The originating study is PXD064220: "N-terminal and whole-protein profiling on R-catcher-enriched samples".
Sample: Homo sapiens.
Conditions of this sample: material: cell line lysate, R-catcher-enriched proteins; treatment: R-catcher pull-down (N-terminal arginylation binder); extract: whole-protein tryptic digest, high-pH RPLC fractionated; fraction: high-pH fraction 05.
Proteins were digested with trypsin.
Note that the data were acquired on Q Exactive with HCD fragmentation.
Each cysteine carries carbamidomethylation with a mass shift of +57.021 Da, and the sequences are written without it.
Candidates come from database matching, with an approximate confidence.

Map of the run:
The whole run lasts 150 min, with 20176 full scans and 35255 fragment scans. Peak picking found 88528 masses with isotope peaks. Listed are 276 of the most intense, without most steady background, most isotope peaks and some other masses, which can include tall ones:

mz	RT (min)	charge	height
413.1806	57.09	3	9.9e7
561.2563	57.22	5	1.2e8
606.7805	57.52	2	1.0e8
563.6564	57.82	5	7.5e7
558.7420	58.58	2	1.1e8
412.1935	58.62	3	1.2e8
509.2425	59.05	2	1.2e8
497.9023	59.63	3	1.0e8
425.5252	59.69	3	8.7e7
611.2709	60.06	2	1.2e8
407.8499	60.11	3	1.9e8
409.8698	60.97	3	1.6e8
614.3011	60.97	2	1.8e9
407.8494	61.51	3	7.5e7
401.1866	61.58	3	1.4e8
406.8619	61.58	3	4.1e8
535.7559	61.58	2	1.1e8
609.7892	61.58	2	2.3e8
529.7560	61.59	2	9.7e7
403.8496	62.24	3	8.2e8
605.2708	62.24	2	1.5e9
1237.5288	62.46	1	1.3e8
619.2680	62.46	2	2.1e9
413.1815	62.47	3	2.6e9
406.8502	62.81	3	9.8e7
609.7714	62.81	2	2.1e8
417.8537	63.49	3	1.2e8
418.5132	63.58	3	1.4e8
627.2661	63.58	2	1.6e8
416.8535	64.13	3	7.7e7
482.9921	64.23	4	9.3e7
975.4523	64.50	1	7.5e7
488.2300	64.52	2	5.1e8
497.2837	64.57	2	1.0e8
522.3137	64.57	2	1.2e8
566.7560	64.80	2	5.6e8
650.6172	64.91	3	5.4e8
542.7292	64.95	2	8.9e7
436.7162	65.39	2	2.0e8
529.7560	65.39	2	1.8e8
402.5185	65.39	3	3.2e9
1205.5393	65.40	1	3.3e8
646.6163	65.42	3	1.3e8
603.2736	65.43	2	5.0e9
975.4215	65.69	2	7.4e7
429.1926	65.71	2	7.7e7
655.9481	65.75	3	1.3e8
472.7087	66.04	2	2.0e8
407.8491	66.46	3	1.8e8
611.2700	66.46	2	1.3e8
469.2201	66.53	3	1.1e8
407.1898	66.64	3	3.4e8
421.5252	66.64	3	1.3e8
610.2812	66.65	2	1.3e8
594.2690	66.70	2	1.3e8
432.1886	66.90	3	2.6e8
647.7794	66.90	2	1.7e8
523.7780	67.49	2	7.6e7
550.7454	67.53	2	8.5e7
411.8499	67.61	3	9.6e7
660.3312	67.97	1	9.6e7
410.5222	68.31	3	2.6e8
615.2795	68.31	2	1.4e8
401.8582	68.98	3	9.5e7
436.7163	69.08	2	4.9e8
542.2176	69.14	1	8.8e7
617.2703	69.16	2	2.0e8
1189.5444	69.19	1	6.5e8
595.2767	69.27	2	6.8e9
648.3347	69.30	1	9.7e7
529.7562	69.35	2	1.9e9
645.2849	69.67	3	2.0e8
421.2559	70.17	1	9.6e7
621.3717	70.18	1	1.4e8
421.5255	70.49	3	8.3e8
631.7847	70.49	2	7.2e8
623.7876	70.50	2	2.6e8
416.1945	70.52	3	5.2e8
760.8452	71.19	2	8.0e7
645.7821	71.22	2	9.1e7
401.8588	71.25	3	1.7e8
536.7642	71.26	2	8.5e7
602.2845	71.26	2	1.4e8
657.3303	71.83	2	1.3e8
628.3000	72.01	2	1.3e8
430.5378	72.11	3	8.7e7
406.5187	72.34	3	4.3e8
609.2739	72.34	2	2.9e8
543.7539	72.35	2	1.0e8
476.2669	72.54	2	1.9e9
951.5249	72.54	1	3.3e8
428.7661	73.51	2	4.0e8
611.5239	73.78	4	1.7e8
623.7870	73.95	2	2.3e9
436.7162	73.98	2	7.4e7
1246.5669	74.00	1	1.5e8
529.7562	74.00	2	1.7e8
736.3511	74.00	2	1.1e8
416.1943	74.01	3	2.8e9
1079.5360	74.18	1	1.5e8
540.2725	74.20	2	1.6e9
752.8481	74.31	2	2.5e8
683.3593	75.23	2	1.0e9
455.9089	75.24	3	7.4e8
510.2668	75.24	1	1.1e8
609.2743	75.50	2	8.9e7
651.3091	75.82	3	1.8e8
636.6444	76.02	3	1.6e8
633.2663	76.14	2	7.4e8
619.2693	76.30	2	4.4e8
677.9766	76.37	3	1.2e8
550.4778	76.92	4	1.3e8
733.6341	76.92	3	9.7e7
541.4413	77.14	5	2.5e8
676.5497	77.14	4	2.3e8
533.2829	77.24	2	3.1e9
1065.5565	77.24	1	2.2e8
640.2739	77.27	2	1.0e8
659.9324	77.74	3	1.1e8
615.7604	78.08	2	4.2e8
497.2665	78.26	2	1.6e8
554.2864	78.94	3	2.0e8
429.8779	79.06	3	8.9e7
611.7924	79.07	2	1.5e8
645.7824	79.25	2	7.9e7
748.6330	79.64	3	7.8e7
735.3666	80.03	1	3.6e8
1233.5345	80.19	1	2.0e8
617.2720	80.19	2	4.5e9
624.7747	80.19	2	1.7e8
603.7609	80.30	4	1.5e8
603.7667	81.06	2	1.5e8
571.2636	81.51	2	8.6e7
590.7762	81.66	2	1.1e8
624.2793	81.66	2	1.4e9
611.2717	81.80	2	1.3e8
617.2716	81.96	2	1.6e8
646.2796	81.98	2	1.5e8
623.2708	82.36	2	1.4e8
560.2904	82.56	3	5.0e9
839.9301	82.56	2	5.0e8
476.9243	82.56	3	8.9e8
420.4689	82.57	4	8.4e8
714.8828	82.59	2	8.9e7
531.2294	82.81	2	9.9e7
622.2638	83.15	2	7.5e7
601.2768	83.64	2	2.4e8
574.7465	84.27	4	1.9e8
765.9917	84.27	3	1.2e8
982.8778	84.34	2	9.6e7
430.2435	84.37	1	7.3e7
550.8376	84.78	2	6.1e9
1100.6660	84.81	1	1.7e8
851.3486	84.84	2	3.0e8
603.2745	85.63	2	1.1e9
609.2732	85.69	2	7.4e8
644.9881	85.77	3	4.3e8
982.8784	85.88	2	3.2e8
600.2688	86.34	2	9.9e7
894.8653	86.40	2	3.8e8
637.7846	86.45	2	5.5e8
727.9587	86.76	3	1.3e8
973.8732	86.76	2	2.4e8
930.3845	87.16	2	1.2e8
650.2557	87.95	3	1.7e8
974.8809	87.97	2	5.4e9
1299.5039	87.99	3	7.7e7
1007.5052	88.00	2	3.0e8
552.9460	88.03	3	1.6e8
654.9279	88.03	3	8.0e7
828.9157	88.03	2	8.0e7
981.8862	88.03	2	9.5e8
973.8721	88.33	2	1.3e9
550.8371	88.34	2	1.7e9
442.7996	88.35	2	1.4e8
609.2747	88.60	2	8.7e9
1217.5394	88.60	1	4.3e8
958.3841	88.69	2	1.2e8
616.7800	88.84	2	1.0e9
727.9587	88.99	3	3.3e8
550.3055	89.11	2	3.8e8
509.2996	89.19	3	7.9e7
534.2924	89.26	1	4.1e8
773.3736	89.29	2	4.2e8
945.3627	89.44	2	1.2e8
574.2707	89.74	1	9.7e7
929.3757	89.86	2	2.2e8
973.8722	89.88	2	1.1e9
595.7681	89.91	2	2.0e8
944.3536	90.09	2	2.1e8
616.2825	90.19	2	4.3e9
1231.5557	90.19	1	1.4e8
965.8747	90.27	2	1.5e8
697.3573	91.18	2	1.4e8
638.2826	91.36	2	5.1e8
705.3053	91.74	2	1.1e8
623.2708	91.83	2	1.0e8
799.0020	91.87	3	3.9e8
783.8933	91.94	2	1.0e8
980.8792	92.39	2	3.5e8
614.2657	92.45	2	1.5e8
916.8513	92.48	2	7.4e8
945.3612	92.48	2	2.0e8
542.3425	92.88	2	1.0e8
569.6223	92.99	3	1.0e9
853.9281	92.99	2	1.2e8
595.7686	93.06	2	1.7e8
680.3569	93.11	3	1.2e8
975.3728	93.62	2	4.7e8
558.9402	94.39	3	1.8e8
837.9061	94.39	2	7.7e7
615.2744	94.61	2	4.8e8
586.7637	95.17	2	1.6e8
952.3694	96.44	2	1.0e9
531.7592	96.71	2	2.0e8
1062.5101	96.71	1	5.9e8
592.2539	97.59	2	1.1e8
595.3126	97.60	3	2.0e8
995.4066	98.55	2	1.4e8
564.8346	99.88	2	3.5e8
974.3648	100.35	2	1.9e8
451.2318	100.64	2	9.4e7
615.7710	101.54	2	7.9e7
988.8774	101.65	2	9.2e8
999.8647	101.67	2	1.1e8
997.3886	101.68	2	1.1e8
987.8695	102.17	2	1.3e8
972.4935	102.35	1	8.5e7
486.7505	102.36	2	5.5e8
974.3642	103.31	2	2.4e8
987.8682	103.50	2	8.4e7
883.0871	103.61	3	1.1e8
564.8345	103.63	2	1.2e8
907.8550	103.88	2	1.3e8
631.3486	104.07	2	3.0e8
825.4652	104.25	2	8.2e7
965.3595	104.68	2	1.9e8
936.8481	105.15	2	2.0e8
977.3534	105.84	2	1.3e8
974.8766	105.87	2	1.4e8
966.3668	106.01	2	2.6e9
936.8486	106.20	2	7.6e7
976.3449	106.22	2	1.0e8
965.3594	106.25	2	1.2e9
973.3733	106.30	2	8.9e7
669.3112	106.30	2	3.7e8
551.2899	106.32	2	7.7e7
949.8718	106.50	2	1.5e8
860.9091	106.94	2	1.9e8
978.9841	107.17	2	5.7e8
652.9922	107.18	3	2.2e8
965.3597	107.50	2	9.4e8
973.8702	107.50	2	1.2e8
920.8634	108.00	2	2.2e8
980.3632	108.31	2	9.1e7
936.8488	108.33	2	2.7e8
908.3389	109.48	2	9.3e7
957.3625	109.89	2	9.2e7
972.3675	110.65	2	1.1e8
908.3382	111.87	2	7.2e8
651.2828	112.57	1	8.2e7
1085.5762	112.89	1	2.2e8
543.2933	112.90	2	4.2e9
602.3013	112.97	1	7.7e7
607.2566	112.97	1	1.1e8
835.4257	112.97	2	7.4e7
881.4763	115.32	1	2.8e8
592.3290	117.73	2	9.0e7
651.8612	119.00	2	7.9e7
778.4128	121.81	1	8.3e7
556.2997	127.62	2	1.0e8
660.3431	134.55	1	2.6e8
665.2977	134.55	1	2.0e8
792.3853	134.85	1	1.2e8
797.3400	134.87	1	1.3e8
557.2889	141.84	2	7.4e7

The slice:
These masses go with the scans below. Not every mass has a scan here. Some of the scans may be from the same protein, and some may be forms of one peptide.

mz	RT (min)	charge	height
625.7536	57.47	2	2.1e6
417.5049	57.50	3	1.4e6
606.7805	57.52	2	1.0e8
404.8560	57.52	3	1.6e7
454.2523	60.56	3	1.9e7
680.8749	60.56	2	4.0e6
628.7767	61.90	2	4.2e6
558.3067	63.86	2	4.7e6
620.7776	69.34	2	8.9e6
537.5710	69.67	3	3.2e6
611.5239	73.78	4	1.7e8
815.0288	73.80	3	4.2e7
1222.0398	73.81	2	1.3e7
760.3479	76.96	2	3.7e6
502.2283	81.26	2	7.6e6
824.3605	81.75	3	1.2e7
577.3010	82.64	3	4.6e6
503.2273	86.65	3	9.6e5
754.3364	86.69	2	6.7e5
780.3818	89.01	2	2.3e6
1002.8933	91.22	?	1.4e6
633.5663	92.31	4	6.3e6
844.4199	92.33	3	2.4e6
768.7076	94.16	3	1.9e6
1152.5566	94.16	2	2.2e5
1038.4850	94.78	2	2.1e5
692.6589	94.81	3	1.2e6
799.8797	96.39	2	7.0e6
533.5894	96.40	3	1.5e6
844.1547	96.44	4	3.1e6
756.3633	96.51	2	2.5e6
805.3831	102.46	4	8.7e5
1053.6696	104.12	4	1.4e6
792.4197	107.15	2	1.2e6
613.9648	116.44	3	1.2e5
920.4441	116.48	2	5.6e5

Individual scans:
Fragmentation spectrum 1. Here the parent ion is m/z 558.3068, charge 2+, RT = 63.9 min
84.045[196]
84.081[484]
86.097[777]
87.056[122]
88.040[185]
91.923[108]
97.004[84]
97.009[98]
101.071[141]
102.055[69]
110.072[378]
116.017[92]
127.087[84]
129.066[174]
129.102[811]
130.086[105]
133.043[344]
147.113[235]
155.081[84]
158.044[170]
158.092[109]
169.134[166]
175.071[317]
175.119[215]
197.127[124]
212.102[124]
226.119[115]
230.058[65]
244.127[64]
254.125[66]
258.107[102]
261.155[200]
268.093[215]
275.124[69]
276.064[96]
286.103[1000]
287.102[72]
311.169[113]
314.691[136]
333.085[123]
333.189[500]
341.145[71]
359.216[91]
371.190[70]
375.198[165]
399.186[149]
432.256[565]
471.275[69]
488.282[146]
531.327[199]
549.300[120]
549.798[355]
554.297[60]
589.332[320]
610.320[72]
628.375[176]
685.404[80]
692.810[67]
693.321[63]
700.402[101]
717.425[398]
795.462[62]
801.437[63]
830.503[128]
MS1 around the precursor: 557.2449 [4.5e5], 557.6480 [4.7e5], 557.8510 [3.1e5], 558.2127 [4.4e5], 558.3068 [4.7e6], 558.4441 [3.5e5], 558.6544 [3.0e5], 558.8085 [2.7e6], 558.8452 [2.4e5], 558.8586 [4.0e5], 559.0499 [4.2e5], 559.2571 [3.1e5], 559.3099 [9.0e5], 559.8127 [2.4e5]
Match: [Formyl]-EQIKTLNNK - 90%
Identified fragments: 147.11 = y1+ +K | 261.16 = y2+ +N | 375.20 = y3+ +N | 488.28 = y4+ +L | 589.33 = y5+ +T | 717.43 = y6+ +K | 359.22 = y6++ | 830.50 = y7+ +I | 158.04 = b1+ +[Formyl]-E | 286.10 = b2+ +Q | 399.19 = b3+ +I | 129.10 = y1-H2O+ | 130.09 = y1-NH3+ | 244.13 = y2-NH3+ | 700.40 = y6-NH3+ | 471.28 = y8-NH3++ | 268.09 = b2-H2O+ | 610.32 = b5-H2O+ | 258.11 = a2+ | 371.19 = a3+ | 549.30 = p-H2O++ | 84.05 = immonium E-H2O | 84.08 = immonium K-NH3 | 86.10 = immonium L/I | 87.06 = immonium N | 101.07 = immonium Q | 102.06 = immonium E

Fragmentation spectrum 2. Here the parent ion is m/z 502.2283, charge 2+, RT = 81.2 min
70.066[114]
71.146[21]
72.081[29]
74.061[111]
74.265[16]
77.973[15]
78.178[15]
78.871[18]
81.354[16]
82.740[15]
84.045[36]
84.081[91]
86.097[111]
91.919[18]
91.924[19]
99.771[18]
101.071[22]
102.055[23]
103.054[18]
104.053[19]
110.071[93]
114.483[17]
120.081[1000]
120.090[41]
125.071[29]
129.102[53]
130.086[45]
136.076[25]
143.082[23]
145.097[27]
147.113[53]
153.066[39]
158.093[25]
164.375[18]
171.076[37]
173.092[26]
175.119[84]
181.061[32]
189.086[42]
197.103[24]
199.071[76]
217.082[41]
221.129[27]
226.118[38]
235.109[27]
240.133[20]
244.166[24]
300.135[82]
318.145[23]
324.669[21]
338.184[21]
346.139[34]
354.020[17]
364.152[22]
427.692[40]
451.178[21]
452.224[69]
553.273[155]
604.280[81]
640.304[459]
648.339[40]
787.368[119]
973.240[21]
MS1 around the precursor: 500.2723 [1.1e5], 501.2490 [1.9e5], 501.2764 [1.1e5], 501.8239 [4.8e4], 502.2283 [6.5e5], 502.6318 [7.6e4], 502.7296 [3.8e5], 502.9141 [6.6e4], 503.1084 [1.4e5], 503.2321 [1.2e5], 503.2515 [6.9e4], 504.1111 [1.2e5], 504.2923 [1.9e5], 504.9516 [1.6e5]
Match: [Formyl]-STFSTNYR - 75%; S[Formyl]TFSTNYR - 5%; ST[Formyl]FSTNYR - 5%
These differ only in where the modification sits.
Identified fragments for the leading candidate: 175.12 = y1+ +R | 338.18 = y2+ +Y | 452.22 = y3+ +N | 553.27 = y4+ +T | 640.30 = y5+ +S | 787.37 = y6+ +F | 217.08 = b2+ +[Formyl]-ST | 364.15 = b3+ +F | 451.18 = b4+ +S | 158.09 = y1-NH3+ | 199.07 = b2-H2O+ | 346.14 = b3-H2O+ | 189.09 = a2+ | 235.11 = int(FS) | 74.06 = immonium T | 120.08 = immonium F | 136.08 = immonium Y

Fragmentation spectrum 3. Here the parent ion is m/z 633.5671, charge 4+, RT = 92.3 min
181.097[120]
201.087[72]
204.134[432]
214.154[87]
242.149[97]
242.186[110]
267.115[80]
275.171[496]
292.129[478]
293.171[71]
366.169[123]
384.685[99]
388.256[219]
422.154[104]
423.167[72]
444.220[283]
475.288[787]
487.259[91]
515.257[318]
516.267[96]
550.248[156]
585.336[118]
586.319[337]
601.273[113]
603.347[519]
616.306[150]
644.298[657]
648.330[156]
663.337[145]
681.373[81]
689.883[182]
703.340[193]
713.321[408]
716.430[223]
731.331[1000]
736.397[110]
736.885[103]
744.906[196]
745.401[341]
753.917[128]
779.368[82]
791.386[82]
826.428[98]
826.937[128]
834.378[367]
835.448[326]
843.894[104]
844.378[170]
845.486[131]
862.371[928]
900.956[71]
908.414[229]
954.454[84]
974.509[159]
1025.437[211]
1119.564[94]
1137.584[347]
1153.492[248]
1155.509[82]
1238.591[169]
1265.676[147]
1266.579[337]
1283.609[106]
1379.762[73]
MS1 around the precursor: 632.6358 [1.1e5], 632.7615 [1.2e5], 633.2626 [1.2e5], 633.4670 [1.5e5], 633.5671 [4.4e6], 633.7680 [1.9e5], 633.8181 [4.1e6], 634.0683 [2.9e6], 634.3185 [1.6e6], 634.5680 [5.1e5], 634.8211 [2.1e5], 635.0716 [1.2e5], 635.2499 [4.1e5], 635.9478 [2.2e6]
Match: SRAEAESMYQIKYEELQSLAGK - 99%
Identified fragments: 204.13 = y2+ +GK | 275.17 = y3+ +A | 388.26 = y4+ +L | 475.29 = y5+ +S | 603.35 = y6+ +Q | 716.43 = y7+ +L | 974.51 = y9+ +EE | 1137.58 = y10+ +Y | 1265.68 = y11+ +K | 689.88 = y12++ +I | 753.92 = y13++ +Q | 835.45 = y14++ +Y | 900.96 = y15++ +M | 444.22 = b4+ | 515.26 = b5+ +A | 644.30 = b6+ +E | 731.33 = b7+ +S | 366.17 = b7++ | 862.37 = b8+ +M | 1025.44 = b9+ +Y | 1153.49 = b10+ +Q | 1266.58 = b11+ +I | 779.37 = b13++ +KY | 843.89 = b14++ +E | 908.41 = b15++ +E | 585.34 = y6-H2O+ | 586.32 = y6-NH3+ | 293.17 = y6-H2O++ | 1119.56 = y10-H2O+ | 681.37 = y12-NH3++ | 744.91 = y13-H2O++ | 745.40 = y13-NH3++ | 826.94 = y14-NH3++ | 713.32 = b7-H2O+ | 487.26 = a5+ | 616.31 = a6+ | 703.34 = a7+ | 834.38 = a8+ | 1238.59 = a11+ | 201.09 = int(AE) | 214.15 = int(QI-CO) | 242.15 = int(QI) | 242.19 = int(IK) | 292.13 = int(YQ) | 422.15 = int(YEE) | 423.17 = int(MYQ) | 550.25 = int(KYEE)

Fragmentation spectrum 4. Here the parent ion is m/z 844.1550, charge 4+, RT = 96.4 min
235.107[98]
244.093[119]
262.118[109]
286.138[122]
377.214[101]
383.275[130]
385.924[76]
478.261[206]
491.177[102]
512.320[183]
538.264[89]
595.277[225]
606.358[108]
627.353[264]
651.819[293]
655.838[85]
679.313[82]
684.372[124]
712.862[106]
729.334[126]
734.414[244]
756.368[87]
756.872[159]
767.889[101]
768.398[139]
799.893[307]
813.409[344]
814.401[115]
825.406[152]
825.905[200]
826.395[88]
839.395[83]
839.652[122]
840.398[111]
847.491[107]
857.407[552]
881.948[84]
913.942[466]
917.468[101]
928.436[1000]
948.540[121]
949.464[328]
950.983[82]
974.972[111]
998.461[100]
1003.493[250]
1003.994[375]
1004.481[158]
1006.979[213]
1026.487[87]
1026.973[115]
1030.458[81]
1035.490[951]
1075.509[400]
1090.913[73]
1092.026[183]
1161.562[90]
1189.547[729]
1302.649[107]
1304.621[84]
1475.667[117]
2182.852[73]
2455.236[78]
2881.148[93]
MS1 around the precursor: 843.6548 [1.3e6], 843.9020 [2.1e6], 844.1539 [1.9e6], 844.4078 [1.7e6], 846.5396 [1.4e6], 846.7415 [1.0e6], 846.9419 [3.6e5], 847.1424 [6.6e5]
Match: RLLEDGEDFNLGDALDSSNSM[Oxidation]QTIQKTTTR as its M+2 isotope - 99%
Identified fragments: 377.21 = y3+ +TTR | 478.26 = y4+ +T | 606.36 = y5+ +K | 734.41 = y6+ +Q | 847.49 = y7+ +I | 948.54 = y8+ +T | 655.84 = y11++ +SM[Oxidation]Q | 712.86 = y12++ +N | 756.37 = y13++ +S | 799.89 = y14++ +S | 857.41 = y15++ +D | 913.94 = y16++ +L | 949.46 = y17++ +A | 1006.98 = y18++ +D | 1035.49 = y19++ +G | 1092.03 = y20++ +L | 383.28 = b3+ +RLL | 512.32 = b4+ +E | 627.35 = b5+ +D | 684.37 = b6+ +G | 813.41 = b7+ +E | 928.44 = b8+ +D | 1075.51 = b9+ +F | 1189.55 = b10+ +N | 595.28 = b10++ | 651.82 = b11++ +L | 767.89 = y14-CH4SO++ | 825.41 = y15-CH4SO++ | 881.95 = y16-CH4SO++ | 917.47 = y17-CH4SO++ | 998.46 = y18-NH3++ | 1003.49 = y19-CH4SO++ | 1026.49 = y19-H2O++ | 1026.97 = y19-NH3++ | 729.33 = b13-NH3++ | 839.40 = p-NH3++++ | 244.09 = int(GDA) | 262.12 = int(FN) | 286.14 = int(LGD) | 756.87 = y13++ iso1 | 825.91 = y15-CH4SO++ iso1 | 839.65 = p-NH3++++ iso1 | 1003.99 = y19-CH4SO++ iso1

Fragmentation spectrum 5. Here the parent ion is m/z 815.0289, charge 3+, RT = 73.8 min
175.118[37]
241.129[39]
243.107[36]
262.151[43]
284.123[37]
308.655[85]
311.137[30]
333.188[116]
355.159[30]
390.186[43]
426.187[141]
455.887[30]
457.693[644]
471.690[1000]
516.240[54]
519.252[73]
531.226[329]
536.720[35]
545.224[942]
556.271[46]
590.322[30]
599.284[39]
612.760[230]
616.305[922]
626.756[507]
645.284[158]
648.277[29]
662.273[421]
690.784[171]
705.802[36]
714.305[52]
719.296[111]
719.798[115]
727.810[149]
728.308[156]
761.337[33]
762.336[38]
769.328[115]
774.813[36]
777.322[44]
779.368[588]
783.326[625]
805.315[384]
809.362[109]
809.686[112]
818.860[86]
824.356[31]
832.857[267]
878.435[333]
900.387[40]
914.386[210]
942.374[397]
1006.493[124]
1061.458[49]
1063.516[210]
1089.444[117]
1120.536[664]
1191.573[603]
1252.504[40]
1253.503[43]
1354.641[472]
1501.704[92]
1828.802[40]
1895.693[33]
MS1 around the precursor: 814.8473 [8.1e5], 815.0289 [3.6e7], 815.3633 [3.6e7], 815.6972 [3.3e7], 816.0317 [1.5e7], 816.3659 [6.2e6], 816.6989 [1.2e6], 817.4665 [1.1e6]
Match: TREEECHFYAGGQVYPGEASR - 99%
Identified fragments: 175.12 = y1+ +R | 262.15 = y2+ +S | 333.19 = y3+ +A | 519.25 = y5+ +GE | 616.31 = y6+ +P | 308.66 = y6++ | 779.37 = y7+ +Y | 390.19 = y7++ | 878.44 = y8+ +V | 1006.49 = y9+ +Q | 1063.52 = y10+ +G | 1120.54 = y11+ +G | 1191.57 = y12+ +A | 1354.64 = y13+ +Y | 1501.70 = y14+ +F | 516.24 = b4+ | 645.28 = b5+ +E | 805.32 = b6+ +C | 942.37 = b7+ +H | 471.69 = b7++ | 1089.44 = b8+ +F | 545.22 = b8++ | 1252.50 = b9+ +Y | 626.76 = b9++ | 662.27 = b10++ +A | 690.78 = b11++ +G | 719.30 = b12++ +G | 783.33 = b13++ +Q | 832.86 = b14++ +V | 914.39 = b15++ +Y | 599.28 = y6-NH3+ | 762.34 = y7-NH3+ | 241.13 = b2-NH3+ | 774.81 = b13-NH3++ | 777.32 = a6+ | 243.11 = int(GGQ) | 284.12 = int(PGE) | 311.14 = int(FY) | 355.16 = int(PGEA) | 719.80 = b12++ iso1 | 1253.50 = b9+ iso1

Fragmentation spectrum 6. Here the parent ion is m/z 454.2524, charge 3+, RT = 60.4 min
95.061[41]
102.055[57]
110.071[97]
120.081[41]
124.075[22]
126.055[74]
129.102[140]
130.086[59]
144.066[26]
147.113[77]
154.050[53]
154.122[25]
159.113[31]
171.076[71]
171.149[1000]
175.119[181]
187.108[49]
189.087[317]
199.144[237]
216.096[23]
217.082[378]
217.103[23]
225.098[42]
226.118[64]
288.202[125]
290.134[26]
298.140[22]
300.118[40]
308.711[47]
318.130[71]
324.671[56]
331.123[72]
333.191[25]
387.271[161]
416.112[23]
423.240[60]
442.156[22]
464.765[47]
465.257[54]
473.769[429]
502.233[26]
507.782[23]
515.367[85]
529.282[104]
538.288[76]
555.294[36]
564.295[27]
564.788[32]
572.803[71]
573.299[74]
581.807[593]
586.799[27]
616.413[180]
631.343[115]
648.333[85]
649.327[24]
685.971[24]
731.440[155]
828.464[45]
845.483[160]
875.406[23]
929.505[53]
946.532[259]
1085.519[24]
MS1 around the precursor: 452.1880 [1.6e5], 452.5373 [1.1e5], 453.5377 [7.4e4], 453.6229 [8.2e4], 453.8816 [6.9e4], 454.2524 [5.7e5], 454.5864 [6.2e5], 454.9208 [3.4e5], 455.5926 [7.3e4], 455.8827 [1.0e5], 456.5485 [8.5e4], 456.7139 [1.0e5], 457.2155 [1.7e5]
Match: VVSETNDTKVLR - 99%
Identified fragments: 175.12 = y1+ +R | 288.20 = y2+ +L | 387.27 = y3+ +V | 515.37 = y4+ +K | 616.41 = y5+ +T | 308.71 = y5++ | 731.44 = y6+ +D | 845.48 = y7+ +N | 423.24 = y7++ | 946.53 = y8+ +T | 473.77 = y8++ | 538.29 = y9++ +E | 581.81 = y10++ +S | 631.34 = y11++ +V | 199.14 = b2+ +VV | 828.46 = y7-NH3+ | 929.51 = y8-NH3+ | 464.77 = y8-H2O++ | 465.26 = y8-NH3++ | 529.28 = y9-H2O++ | 572.80 = y10-H2O++ | 171.15 = a2+ | 159.11 = int(VS-CO) | 187.11 = int(VS) | 189.09 = int(SE-CO) | 216.10 = int(TN) | 217.08 = int(SE) | 300.12 = int(SET-H2O) | 318.13 = int(SET) | 331.12 = int(TND) | 102.06 = immonium E | 573.30 = y10-H2O++ iso1

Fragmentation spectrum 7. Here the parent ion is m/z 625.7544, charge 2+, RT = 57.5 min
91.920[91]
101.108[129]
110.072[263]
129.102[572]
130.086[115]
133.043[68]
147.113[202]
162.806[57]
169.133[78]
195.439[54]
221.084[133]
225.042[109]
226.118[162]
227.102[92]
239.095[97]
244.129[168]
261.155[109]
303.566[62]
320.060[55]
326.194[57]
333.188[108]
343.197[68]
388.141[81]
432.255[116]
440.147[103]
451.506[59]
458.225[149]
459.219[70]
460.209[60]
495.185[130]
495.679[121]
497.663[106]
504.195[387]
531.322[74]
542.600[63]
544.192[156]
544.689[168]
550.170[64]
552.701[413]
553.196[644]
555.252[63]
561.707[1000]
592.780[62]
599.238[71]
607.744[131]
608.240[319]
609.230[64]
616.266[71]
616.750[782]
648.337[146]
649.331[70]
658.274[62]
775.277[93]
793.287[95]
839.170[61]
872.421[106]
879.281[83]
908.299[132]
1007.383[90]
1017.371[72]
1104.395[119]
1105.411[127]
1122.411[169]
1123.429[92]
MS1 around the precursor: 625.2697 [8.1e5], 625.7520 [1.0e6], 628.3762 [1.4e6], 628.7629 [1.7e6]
Match: KDVDEAYMNK with a calcium ion in place of two protons (+37.947 Da); the site is not settled - 90%
Identified fragments: 147.11 = y1+ +K | 261.16 = y2+ +N | 555.25 = y4+ +YM | 793.29 = y6+ +E[Cation:Ca]A | 1007.38 = y8+ +VD | 504.20 = y8++ | 1122.41 = y9+ +D | 561.71 = y9++ | 244.13 = b2+ +KD | 343.20 = b3+ +V | 458.23 = b4+ +D | 495.68 = b8++ | 1104.40 = b9+ +N | 552.70 = b9++ | 129.10 = y1-H2O+ | 130.09 = y1-NH3+ | 775.28 = y6-H2O+ | 388.14 = y6-H2O++ | 495.19 = y8-H2O++ | 553.20 = y9-NH3++ | 226.12 = b2-H2O+ | 227.10 = b2-NH3+ | 544.19 = b9-NH3++ | 101.11 = a1+ | 616.75 = p-H2O++ | 544.69 = b9-NH3++ iso1

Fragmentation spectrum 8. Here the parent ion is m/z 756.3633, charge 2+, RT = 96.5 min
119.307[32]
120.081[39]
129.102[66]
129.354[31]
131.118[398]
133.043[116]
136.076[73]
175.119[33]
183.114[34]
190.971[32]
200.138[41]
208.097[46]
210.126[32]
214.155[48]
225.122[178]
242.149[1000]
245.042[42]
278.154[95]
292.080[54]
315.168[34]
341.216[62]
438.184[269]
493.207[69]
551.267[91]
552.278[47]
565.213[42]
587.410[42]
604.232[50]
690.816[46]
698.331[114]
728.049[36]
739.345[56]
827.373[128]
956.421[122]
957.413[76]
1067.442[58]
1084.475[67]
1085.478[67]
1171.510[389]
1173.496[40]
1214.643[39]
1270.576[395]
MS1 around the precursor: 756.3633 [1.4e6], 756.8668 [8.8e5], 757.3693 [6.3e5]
Match: LQVSQEEFLCMK - 99%
Identified fragments: 278.15 = y2+ +MK | 438.18 = y3+ +C | 551.27 = y4+ +L | 698.33 = y5+ +F | 827.37 = y6+ +E | 956.42 = y7+ +E | 1084.48 = y8+ +Q | 1171.51 = y9+ +S | 1270.58 = y10+ +V | 242.15 = b2+ +LQ | 341.22 = b3+ +V | 129.10 = y1-H2O+ | 1067.44 = y8-NH3+ | 690.82 = y11-H2O++ | 225.12 = b2-NH3+ | 214.16 = a2+ | 292.08 = int(CM) | 315.17 = int(QVS) | 120.08 = immonium F | 133.04 = immonium C(cam) | 1085.48 = y8+ iso1

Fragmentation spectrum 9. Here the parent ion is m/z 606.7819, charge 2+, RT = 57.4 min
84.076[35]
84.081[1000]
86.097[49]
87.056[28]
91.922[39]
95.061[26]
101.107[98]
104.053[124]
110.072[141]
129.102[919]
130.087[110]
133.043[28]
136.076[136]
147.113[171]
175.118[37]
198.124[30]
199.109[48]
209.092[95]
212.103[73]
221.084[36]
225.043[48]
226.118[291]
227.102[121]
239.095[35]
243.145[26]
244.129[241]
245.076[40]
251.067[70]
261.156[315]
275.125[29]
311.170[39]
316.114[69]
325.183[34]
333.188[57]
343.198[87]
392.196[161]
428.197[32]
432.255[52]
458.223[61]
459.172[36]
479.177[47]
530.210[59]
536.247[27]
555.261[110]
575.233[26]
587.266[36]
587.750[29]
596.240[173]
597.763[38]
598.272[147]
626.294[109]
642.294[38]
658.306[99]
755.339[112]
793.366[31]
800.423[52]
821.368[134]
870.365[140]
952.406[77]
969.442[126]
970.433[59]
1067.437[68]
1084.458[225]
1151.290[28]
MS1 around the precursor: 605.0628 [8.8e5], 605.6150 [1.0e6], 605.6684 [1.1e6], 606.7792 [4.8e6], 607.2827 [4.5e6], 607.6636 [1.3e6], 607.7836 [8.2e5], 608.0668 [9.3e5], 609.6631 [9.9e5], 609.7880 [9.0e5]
Against scan 7, this peptide measures about 37.95 Da lighter. The peaks in common include that scan's b2+, b3+, b4+, y1+, y2+ and y4+. Shifted by that mass: scan 7's y6+ to 755.34, y8+ to 969.44, y9+ to 1084.46.
Match: KDVDEAYMNK - 99%
Identified fragments: 147.11 = y1+ +K | 261.16 = y2+ +N | 392.20 = y3+ +M | 555.26 = y4+ +Y | 626.29 = y5+ +A | 755.34 = y6+ +E | 870.37 = y7+ +D | 969.44 = y8+ +V | 1084.46 = y9+ +D | 244.13 = b2+ +KD | 343.20 = b3+ +V | 458.22 = b4+ +D | 587.27 = b5+ +E | 658.31 = b6+ +A | 821.37 = b7+ +Y | 952.41 = b8+ +M | 129.10 = y1-H2O+ | 130.09 = y1-NH3+ | 243.15 = y2-H2O+ | 1067.44 = y9-NH3+ | 226.12 = b2-H2O+ | 227.10 = b2-NH3+ | 325.18 = b3-H2O+ | 101.11 = a1+ | 598.27 = p-NH3++ | 245.08 = int(DE) | 316.11 = int(DEA) | 459.17 = int(DVDE) | 479.18 = int(DEAY) | 84.08 = immonium K-NH3 | 87.06 = immonium N | 104.05 = immonium M | 136.08 = immonium Y

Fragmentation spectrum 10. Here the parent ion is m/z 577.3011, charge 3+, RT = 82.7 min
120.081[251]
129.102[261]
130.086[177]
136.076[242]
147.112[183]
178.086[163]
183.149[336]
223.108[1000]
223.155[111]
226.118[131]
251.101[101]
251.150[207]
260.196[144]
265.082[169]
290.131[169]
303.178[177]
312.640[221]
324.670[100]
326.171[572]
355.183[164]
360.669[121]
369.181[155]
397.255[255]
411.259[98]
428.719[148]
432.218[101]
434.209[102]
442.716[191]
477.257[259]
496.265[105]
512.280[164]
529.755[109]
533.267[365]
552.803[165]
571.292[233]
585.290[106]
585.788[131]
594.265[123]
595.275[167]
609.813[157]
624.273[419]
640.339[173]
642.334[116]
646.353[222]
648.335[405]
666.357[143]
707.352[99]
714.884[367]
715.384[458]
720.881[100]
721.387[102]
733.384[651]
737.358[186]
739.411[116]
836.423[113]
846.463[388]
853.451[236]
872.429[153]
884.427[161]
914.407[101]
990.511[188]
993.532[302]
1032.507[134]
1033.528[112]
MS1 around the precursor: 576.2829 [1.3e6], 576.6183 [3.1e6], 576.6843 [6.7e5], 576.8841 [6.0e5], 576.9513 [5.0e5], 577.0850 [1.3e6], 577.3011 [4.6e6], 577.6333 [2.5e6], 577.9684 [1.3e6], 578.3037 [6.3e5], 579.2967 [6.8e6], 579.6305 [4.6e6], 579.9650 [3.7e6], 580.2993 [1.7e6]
Match: KENDHLFLSLTEQR - 99%
Identified fragments: 303.18 = y2+ +QR | 432.22 = y3+ +E | 533.27 = y4+ +T | 646.35 = y5+ +L | 733.38 = y6+ +S | 846.46 = y7+ +L | 993.53 = y8+ +F | 624.27 = b5+ | 312.64 = b5++ | 737.36 = b6+ +L | 369.18 = b6++ | 884.43 = b7+ +F | 442.72 = b7++ | 178.09 = b3-NH3++ | 360.67 = b6-NH3++ | 434.21 = b7-NH3++ | 571.29 = p-H2O+++ | 120.08 = immonium F

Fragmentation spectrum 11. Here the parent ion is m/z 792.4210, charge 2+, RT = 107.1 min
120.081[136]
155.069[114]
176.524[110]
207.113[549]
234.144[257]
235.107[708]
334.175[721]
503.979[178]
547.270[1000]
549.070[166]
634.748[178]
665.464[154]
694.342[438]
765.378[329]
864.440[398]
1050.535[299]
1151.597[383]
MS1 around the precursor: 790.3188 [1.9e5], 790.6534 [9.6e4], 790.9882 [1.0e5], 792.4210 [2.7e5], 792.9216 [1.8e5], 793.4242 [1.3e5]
Match: SFVVTSVVAFPTDSK - 99%
Identified fragments: 234.14 = y2+ +SK | 547.27 = y5+ +PTD | 694.34 = y6+ +F | 765.38 = y7+ +A | 864.44 = y8+ +V | 1050.54 = y10+ +SV | 1151.60 = y11+ +T | 235.11 = b2+ +SF | 334.18 = b3+ +V | 207.11 = a2+ | 120.08 = immonium F

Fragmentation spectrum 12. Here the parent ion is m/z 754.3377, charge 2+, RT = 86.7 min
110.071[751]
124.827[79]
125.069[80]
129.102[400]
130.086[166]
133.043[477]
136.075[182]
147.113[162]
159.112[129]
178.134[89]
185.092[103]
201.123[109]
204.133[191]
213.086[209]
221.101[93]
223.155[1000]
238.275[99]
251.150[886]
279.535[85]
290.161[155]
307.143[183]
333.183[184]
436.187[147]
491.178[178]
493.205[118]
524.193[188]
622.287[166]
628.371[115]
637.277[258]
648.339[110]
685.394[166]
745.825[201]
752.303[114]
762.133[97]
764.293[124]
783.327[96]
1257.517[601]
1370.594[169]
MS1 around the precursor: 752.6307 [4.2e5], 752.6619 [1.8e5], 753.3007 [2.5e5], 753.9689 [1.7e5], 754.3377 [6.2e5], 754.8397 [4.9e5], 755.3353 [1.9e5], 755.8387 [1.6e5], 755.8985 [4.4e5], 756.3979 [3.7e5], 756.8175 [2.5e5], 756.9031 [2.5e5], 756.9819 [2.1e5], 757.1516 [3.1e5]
Match: HLGFSVDDLGCCK - 99%
Identified fragments: 147.11 = y1+ +K | 307.14 = y2+ +C | 524.19 = y4+ +GC | 637.28 = y5+ +L | 752.30 = y6+ +D | 1257.52 = y11+ | 1370.59 = y12+ +L | 251.15 = b2+ +HL | 129.10 = y1-H2O+ | 130.09 = y1-NH3+ | 290.16 = b3-H2O+ | 223.16 = a2+ | 745.83 = p-NH3++ | 110.07 = immonium H | 133.04 = immonium C(cam)

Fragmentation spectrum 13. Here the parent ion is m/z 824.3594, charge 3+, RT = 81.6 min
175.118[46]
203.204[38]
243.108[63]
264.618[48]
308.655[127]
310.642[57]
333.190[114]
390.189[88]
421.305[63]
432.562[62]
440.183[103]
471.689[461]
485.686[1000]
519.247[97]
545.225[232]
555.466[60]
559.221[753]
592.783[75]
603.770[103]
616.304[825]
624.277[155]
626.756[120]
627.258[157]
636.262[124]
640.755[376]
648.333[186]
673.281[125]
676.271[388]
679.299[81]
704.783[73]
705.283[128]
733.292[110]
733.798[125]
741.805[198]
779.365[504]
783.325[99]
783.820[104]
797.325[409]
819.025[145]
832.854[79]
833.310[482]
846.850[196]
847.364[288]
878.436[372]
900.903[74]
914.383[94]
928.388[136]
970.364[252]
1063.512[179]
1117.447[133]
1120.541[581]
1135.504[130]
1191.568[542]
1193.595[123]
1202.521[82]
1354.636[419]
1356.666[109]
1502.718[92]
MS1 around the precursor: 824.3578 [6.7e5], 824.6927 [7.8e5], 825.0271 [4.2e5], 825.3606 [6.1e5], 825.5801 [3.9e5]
Against scan 5, the neutral mass is about 27.99 Da heavier. Recurring here: scan 5's y6++, y7+, y7++, y8+, y10+, y11+, y12+ and y13+. Shifted by that mass, divided by the ion's charge: that scan's b5+ to 673.28, b6+ to 833.31, b7+ to 970.36, b7++ to 485.69, b8+ to 1117.45.
Match: [Formyl]-TREEECHFYAGGQVYPGEASR - 50%; T[Formyl]REEECHFYAGGQVYPGEASR - 20%
These differ only in where the modification sits.
Identified fragments for the leading candidate: 175.12 = y1+ +R | 333.19 = y3+ +AS | 519.25 = y5+ +GE | 616.30 = y6+ +P | 308.66 = y6++ | 779.37 = y7+ +Y | 390.19 = y7++ | 878.44 = y8+ +V | 1063.51 = y10+ +GQ | 1120.54 = y11+ +G | 1191.57 = y12+ +A | 1354.64 = y13+ +Y | 673.28 = b5+ | 833.31 = b6+ +C | 970.36 = b7+ +H | 485.69 = b7++ | 1117.45 = b8+ +F | 559.22 = b8++ | 640.76 = b9++ +Y | 676.27 = b10++ +A | 704.78 = b11++ +G | 733.29 = b12++ +G | 797.33 = b13++ +Q | 846.85 = b14++ +V | 928.39 = b15++ +Y | 243.11 = int(GGQ) | 733.80 = b12++ iso1

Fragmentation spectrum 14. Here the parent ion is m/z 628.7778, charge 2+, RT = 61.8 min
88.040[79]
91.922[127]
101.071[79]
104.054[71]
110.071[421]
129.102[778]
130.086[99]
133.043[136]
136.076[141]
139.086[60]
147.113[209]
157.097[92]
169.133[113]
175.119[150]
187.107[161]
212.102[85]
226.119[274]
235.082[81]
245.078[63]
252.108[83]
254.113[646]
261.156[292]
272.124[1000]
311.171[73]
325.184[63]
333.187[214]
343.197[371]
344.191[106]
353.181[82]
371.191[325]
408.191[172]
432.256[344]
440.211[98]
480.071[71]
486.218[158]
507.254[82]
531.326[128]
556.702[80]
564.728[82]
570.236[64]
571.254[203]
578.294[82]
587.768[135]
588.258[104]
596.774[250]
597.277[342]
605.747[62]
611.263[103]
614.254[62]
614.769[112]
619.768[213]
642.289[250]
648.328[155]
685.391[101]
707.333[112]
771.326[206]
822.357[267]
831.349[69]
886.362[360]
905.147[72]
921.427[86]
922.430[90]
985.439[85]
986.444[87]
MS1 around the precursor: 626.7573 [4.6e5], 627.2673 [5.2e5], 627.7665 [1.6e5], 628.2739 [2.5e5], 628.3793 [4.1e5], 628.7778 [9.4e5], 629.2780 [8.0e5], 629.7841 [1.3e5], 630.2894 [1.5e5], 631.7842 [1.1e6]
Match: [Formyl]-KDVDEAYM[Oxidation]NK - 85%
Identified fragments: 147.11 = y1+ +K | 261.16 = y2+ +N | 408.19 = y3+ +M[Oxidation] | 571.25 = y4+ +Y | 642.29 = y5+ +A | 771.33 = y6+ +E | 886.36 = y7+ +D | 985.44 = y8+ +V | 157.10 = b1+ +[Formyl]-K | 272.12 = b2+ +D | 371.19 = b3+ +V | 486.22 = b4+ +D | 130.09 = y1-NH3+ | 344.19 = y3-CH4SO+ | 507.25 = y4-CH4SO+ | 578.29 = y5-CH4SO+ | 707.33 = y6-CH4SO+ | 822.36 = y7-CH4SO+ | 921.43 = y8-CH4SO+ | 254.11 = b2-H2O+ | 353.18 = b3-H2O+ | 831.35 = b7-H2O+ | 129.10 = a1+ | 343.20 = a3+ | 596.77 = p-CH4SO++ | 619.77 = p-H2O++ | 245.08 = int(DE) | 88.04 = immonium D | 104.05 = immonium M | 136.08 = immonium Y | 597.28 = p-CH4SO++ iso1 | 922.43 = y8-CH4SO+ iso1 | 986.44 = y8+ iso1

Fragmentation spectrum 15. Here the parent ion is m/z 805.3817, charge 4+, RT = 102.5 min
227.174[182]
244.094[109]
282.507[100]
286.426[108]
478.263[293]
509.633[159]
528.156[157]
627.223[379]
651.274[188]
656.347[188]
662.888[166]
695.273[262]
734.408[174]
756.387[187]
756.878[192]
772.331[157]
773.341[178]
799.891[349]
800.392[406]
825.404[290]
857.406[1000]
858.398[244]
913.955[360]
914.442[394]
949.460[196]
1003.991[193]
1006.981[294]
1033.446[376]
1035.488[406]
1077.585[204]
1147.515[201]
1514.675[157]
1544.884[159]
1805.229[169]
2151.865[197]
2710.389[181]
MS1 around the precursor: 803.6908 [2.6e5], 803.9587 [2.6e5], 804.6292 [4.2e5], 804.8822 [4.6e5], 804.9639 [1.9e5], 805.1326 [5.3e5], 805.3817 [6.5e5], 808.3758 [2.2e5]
Match: LLEDGEDFNLGDALDSSNSM[Oxidation]QTIQKTTTR as its M+3 isotope - 85%
Identified fragments: 478.26 = y4+ | 734.41 = y6+ +QK | 756.39 = y13++ | 799.89 = y14++ +S | 857.41 = y15++ +D | 913.96 = y16++ +L | 949.46 = y17++ +A | 1006.98 = y18++ +D | 1035.49 = y19++ +G | 227.17 = b2+ +LL | 772.33 = b7+ | 1033.45 = b9+ +FN | 825.40 = y15-CH4SO++ | 244.09 = int(GDA) | 773.34 = b7+ iso1 | 800.39 = y14++ iso1

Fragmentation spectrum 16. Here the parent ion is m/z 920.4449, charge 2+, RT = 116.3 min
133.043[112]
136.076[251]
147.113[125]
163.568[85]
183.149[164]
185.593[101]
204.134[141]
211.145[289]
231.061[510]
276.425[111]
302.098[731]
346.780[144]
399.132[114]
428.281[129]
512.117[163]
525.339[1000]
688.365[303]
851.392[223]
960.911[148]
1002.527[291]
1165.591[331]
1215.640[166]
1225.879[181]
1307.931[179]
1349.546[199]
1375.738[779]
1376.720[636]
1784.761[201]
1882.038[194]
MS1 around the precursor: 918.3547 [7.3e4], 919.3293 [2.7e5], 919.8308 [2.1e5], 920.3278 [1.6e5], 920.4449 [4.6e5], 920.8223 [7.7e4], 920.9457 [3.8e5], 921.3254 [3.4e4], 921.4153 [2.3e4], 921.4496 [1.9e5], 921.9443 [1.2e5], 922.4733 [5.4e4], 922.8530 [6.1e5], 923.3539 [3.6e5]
Match: DDAYPLYSDFQPPALK - 99%
Identified fragments: 147.11 = y1+ +K | 428.28 = y4+ +PAL | 525.34 = y5+ +P | 1002.53 = y9+ | 1165.59 = y10+ +Y | 1375.74 = y12+ +PL | 688.37 = y12++ | 231.06 = b2+ +DD | 302.10 = b3+ +A | 183.15 = int(PL-CO) | 211.15 = int(PL) | 136.08 = immonium Y

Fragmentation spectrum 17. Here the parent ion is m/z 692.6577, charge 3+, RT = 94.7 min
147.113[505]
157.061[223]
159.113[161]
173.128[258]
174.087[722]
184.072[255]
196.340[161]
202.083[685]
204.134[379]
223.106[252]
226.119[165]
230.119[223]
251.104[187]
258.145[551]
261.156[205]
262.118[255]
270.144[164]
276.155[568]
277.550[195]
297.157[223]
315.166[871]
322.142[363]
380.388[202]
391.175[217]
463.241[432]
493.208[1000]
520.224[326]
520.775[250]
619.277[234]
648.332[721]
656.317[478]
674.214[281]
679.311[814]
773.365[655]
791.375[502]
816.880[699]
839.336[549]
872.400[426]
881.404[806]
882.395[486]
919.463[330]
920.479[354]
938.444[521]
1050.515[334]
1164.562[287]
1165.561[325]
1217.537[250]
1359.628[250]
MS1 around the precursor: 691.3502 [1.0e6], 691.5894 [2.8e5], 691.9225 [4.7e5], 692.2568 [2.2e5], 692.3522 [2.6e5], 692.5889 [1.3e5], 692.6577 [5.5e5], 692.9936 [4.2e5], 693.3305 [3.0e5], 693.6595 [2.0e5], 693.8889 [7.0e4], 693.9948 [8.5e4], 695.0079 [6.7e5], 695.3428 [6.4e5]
Match: NSLESYAFNMKATVEDEK - 99%
Identified fragments: 147.11 = y1+ +K | 276.16 = y2+ +E | 520.22 = y4+ +ED | 791.38 = y7+ +ATV | 919.46 = y8+ +K | 1050.52 = y9+ +M | 1164.56 = y10+ +N | 656.32 = y11++ +F | 773.37 = y13++ +YA | 816.88 = y14++ +S | 881.40 = y15++ +E | 202.08 = b2+ +NS | 315.17 = b3+ +L | 258.15 = y2-H2O+ | 872.40 = y15-H2O++ | 184.07 = b2-H2O+ | 297.16 = b3-H2O+ | 174.09 = a2+ | 223.11 = int(SY-CO) | 251.10 = int(SY) | 262.12 = int(FN) | 322.14 = int(SYA) | 1165.56 = y10+ iso1

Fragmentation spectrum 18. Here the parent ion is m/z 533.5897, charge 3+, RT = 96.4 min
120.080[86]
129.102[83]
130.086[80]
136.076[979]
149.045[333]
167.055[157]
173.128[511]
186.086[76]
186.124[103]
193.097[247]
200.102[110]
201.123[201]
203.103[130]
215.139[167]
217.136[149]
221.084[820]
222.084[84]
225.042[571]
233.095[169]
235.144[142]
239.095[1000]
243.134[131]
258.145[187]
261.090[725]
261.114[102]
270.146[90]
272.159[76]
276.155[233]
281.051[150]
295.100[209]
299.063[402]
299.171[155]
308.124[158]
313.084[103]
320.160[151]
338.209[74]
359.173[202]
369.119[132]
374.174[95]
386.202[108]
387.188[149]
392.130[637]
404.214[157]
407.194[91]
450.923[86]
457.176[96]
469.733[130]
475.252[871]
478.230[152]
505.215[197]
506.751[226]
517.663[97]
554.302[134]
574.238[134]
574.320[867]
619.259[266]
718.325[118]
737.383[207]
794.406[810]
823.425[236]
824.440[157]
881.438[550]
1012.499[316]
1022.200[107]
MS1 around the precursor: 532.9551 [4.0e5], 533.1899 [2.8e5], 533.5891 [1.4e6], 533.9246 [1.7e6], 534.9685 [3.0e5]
Match: MEMINVSGYVAQEK - 99%
Identified fragments: 276.16 = y2+ +EK | 404.21 = y3+ +Q | 475.25 = y4+ +A | 574.32 = y5+ +V | 737.38 = y6+ +Y | 794.41 = y7+ +G | 881.44 = y8+ +S | 261.09 = b2+ +ME | 392.13 = b3+ +M | 505.22 = b4+ +I | 619.26 = b5+ +N | 718.33 = b6+ +V | 129.10 = y1-H2O+ | 130.09 = y1-NH3+ | 258.15 = y2-H2O+ | 386.20 = y3-H2O+ | 387.19 = y3-NH3+ | 233.10 = a2+ | 200.10 = int(AQ) | 299.17 = int(VAQ) | 308.12 = int(SGY) | 320.16 = int(GYV) | 359.17 = int(MIN) | 374.17 = int(EMI) | 407.19 = int(VSGY) | 136.08 = immonium Y

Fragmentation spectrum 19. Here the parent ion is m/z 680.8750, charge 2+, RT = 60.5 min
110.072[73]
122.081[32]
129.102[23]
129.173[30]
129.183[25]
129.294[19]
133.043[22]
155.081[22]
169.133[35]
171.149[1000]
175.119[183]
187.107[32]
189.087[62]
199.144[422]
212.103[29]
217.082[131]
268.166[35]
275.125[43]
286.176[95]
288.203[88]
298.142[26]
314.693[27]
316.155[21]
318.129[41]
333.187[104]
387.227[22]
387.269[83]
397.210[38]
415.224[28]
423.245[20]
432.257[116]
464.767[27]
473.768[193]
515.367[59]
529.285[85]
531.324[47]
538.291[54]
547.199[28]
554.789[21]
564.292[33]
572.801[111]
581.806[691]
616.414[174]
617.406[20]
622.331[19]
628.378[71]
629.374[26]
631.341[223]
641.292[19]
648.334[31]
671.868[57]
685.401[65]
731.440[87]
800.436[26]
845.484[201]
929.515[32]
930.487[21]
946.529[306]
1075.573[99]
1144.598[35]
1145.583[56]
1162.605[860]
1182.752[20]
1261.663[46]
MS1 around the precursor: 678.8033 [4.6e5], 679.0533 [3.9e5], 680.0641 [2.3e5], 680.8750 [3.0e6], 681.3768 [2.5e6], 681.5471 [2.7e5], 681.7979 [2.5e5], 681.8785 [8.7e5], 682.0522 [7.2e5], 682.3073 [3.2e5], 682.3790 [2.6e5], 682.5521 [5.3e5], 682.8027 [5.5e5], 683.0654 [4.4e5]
The same neutral mass as scan 6, at another charge and at about the same time. The peaks in common include that scan's y6+, y7+, y7++, y8+, y8++, y9++, y10++ and y11++.
Match: VVSETNDTKVLR - 99%
Identified fragments: 175.12 = y1+ +R | 288.20 = y2+ +L | 387.27 = y3+ +V | 515.37 = y4+ +K | 616.41 = y5+ +T | 731.44 = y6+ +D | 845.48 = y7+ +N | 423.25 = y7++ | 946.53 = y8+ +T | 473.77 = y8++ | 1075.57 = y9+ +E | 538.29 = y9++ | 1162.61 = y10+ +S | 581.81 = y10++ | 1261.66 = y11+ +V | 631.34 = y11++ | 199.14 = b2+ +VV | 286.18 = b3+ +S | 464.77 = y8-H2O++ | 529.29 = y9-H2O++ | 1144.60 = y10-H2O+ | 1145.58 = y10-NH3+ | 572.80 = y10-H2O++ | 622.33 = y11-H2O++ | 268.17 = b3-H2O+ | 397.21 = b4-H2O+ | 171.15 = a2+ | 671.87 = p-H2O++ | 187.11 = int(VS) | 189.09 = int(SE-CO) | 217.08 = int(SE) | 318.13 = int(SET)

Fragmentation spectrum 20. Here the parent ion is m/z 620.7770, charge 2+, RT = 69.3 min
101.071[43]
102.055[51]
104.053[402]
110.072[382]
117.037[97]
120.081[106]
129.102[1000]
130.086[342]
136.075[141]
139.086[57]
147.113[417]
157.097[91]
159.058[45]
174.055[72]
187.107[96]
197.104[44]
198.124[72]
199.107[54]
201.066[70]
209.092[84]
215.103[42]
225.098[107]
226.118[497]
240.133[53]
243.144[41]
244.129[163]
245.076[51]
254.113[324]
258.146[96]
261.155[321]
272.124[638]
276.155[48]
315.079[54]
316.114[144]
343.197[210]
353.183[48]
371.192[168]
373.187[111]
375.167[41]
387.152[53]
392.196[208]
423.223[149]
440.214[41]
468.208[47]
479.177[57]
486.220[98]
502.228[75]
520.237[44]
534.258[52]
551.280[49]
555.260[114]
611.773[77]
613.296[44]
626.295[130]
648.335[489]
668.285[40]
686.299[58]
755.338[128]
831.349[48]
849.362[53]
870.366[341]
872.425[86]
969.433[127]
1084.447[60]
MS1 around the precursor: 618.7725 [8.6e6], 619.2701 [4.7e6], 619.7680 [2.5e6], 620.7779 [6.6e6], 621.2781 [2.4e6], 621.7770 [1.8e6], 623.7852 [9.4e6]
Against scan 14, the neutral mass is about 16.00 Da lighter. Recurring here: scan 14's b1+, b2+, b3+, b4+, y1+ and y2+. Moved by the same mass: scan 14's y3+ to 392.20, y4+ to 555.26, y5+ to 626.30, y6+ to 755.34, y7+ to 870.37.
Match: [Formyl]-KDVDEAYMNK - 90%
Identified fragments: 147.11 = y1+ +K | 261.16 = y2+ +N | 392.20 = y3+ +M | 555.26 = y4+ +Y | 626.30 = y5+ +A | 755.34 = y6+ +E | 870.37 = y7+ +D | 969.43 = y8+ +V | 157.10 = b1+ +[Formyl]-K | 272.12 = b2+ +D | 371.19 = b3+ +V | 486.22 = b4+ +D | 686.30 = b6+ +EA | 849.36 = b7+ +Y | 130.09 = y1-NH3+ | 243.14 = y2-H2O+ | 375.17 = y3-NH3+ | 254.11 = b2-H2O+ | 353.18 = b3-H2O+ | 468.21 = b4-H2O+ | 668.29 = b6-H2O+ | 831.35 = b7-H2O+ | 129.10 = a1+ | 244.13 = a2+ | 343.20 = a3+ | 611.77 = p-H2O++ | 187.11 = int(DV-CO) | 215.10 = int(DV) | 245.08 = int(DE) | 316.11 = int(DEA) | 479.18 = int(DEAY) | 102.06 = immonium E | 104.05 = immonium M | 136.08 = immonium Y

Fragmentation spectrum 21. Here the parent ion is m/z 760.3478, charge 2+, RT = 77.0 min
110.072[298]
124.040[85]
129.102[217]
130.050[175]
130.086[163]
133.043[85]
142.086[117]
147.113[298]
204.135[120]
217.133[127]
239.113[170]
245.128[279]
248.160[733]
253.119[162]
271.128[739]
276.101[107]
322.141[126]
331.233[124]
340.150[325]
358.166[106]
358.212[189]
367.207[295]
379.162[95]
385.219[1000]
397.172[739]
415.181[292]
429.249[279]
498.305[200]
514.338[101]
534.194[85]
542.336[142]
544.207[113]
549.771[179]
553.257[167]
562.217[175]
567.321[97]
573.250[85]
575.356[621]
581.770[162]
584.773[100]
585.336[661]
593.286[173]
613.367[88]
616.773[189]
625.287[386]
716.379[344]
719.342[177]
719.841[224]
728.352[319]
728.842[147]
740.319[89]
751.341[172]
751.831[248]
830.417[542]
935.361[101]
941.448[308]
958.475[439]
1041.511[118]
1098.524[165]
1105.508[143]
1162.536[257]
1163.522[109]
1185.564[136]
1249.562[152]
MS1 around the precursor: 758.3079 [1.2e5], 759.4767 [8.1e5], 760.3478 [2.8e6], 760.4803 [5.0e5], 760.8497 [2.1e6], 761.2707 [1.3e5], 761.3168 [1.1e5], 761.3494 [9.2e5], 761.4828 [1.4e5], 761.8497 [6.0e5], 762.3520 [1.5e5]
Match: [Formyl]-LESGM[Oxidation]QNMSIHTK - 90%
Identified fragments: 147.11 = y1+ +K | 248.16 = y2+ +T | 385.22 = y3+ +H | 498.31 = y4+ +I | 585.34 = y5+ +S | 716.38 = y6+ +M | 830.42 = y7+ +N | 958.48 = y8+ +Q | 1105.51 = y9+ +M[Oxidation] | 553.26 = y9++ | 1162.54 = y10+ +G | 581.77 = y10++ | 1249.56 = y11+ +S | 625.29 = y11++ | 142.09 = b1+ +[Formyl]-L | 271.13 = b2+ +E | 415.18 = b4+ +SG | 562.22 = b5+ +M[Oxidation] | 935.36 = b8+ +QNM | 129.10 = y1-H2O+ | 130.09 = y1-NH3+ | 367.21 = y3-H2O+ | 567.32 = y5-H2O+ | 941.45 = y8-NH3+ | 1041.51 = y9-CH4SO+ | 549.77 = y10-CH4SO++ | 1185.56 = y11-CH4SO+ | 593.29 = y11-CH4SO++ | 616.77 = y11-NH3++ | 253.12 = b2-H2O+ | 340.15 = b3-H2O+ | 397.17 = b4-H2O+ | 544.21 = b5-H2O+ | 740.32 = b7-CH4SO+ | 728.35 = p-CH4SO++ | 751.34 = p-H2O++ | 751.83 = p-NH3++ | 239.11 = int(HT) | 276.10 = int(M[Oxidation]Q) | 110.07 = immonium H

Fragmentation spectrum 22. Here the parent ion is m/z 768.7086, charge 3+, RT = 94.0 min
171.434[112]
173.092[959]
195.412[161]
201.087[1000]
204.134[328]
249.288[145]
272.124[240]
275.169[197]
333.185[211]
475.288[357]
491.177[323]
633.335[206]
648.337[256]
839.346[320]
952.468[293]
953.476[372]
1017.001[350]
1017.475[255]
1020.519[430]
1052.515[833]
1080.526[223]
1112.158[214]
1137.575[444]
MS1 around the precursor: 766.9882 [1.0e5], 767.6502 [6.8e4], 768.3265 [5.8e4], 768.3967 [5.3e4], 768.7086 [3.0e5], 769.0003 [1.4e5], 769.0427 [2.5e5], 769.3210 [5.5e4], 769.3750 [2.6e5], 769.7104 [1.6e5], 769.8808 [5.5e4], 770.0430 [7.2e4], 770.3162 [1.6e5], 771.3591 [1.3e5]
Against scan 3, this peptide measures about 227.14 Da lighter. Shared peaks include that scan's y2+, y3+, y5+ and y10+.
Match: AEAESM[Oxidation]YQIKYEELQSLAGK - 90%
Identified fragments: 204.13 = y2+ +GK | 275.17 = y3+ +A | 475.29 = y5+ +SL | 1137.58 = y10+ | 633.34 = y11++ +K | 952.47 = y16++ | 1017.00 = y17++ +E | 1052.52 = y18++ +A | 201.09 = b2+ +AE | 272.12 = b3+ +A | 1020.52 = y18-CH4SO++ | 173.09 = a2+

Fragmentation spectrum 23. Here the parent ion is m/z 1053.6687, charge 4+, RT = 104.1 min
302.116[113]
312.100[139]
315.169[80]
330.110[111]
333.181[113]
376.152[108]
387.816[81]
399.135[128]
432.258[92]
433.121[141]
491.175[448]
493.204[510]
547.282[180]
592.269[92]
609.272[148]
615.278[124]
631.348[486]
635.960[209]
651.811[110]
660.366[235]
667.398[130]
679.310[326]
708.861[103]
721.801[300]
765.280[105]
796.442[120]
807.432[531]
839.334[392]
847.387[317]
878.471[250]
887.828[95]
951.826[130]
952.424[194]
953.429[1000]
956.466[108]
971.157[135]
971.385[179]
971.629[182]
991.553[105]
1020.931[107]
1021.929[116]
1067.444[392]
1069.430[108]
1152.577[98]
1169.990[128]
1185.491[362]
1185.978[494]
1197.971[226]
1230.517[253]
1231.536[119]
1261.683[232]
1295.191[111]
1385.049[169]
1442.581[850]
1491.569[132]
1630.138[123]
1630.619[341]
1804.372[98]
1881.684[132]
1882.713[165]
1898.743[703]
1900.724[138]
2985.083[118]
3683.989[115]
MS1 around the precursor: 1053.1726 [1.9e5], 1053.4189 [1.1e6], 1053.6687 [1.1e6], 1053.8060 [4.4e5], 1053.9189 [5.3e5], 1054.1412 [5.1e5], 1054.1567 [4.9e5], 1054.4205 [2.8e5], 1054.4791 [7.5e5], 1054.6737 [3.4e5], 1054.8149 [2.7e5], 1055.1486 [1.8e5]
Match: unidentified

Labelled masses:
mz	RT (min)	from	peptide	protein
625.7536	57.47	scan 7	KDVDEAYMNK with a calcium ion in place of two protons (+37.947 Da); the site is not settled	KRT8 (or a close relative)
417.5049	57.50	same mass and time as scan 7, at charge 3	KDVDEAYMNK plus a calcium ion in place of two protons (+37.947 Da), site not determined	KRT8 (or a close relative)
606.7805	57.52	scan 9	KDVDEAYMNK	KRT8 (or a close relative)
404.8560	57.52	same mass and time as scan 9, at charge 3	KDVDEAYMNK	KRT8 (or a close relative)
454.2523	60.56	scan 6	VVSETNDTKVLR	KRT18 (or a close relative)
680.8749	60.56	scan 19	VVSETNDTKVLR	KRT18 (or a close relative)
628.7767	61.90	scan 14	[Formyl]-KDVDEAYM[Oxidation]NK	KRT8 (or a close relative)
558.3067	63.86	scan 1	[Formyl]-EQIKTLNNK	KRT8 (or a close relative)
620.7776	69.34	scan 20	[Formyl]-KDVDEAYMNK	KRT8 (or a close relative)
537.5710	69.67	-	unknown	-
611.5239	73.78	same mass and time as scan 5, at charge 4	TREEECHFYAGGQVYPGEASR	PRDX4
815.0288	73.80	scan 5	TREEECHFYAGGQVYPGEASR	PRDX4
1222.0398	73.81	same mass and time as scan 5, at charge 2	TREEECHFYAGGQVYPGEASR	PRDX4
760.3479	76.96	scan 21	[Formyl]-LESGM[Oxidation]QNMSIHTK	KRT8 (or a close relative)
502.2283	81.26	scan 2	[Formyl]-STFSTNYR (site uncertain)	KRT18 (or a close relative)
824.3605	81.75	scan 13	[Formyl]-TREEECHFYAGGQVYPGEASR (uncertain)	PRDX4, if the peptide is right
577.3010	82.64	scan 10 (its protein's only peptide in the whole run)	KENDHLFLSLTEQR	CALCOCO2 (rests on one peptide)
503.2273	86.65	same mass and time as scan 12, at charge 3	HLGFSVDDLGCCK	MMADHC
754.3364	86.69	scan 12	HLGFSVDDLGCCK	MMADHC
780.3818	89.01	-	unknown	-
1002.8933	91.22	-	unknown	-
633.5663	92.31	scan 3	SRAEAESMYQIKYEELQSLAGK	KRT8 (or a close relative)
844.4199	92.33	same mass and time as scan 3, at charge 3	SRAEAESMYQIKYEELQSLAGK	KRT8 (or a close relative)
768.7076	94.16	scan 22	AEAESM[Oxidation]YQIKYEELQSLAGK	KRT8 (or a close relative)
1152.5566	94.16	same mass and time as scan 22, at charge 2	AEAESM[Oxidation]YQIKYEELQSLAGK	KRT8 (or a close relative)
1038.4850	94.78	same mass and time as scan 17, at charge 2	NSLESYAFNMKATVEDEK	HSPA8
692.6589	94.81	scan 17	NSLESYAFNMKATVEDEK	HSPA8
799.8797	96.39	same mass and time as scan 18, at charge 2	MEMINVSGYVAQEK	LONP1
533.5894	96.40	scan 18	MEMINVSGYVAQEK	LONP1
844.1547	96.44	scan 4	RLLEDGEDFNLGDALDSSNSM[Oxidation]QTIQKTTTR as its M+2 isotope	KRT18 (or a close relative)
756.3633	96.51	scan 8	LQVSQEEFLCMK	PGR
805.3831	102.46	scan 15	LLEDGEDFNLGDALDSSNSM[Oxidation]QTIQKTTTR as its M+3 isotope	KRT18 (or a close relative)
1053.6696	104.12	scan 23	unknown	-
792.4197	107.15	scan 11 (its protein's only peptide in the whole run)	SFVVTSVVAFPTDSK	ST14 (rests on one peptide)
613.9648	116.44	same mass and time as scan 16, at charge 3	DDAYPLYSDFQPPALK	PGR
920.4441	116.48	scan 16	DDAYPLYSDFQPPALK	PGR

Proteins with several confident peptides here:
- Scans 1, 3, 7, 9, 14, 20, 21 and 22: 5 peptides of Keratin, type II cytoskeletal 8 (KRT8, P05787). These scans cover residues 93-101, 198-207, 274-295 and 402-414 of its 483 residues. 1 of the peptides could also come from a close relative.
- Scans 2, 4, 6, 15 and 19: 4 peptides of Keratin, type I cytoskeletal 18 (KRT18, P05783). These scans cover residues 7-14, 382-411 and 418-429 of its 430 residues.
- Scans 8 and 16: 2 peptides of Progesterone receptor (PGR, P06401). These scans cover residues 371-386 and 811-822 of its 933 residues.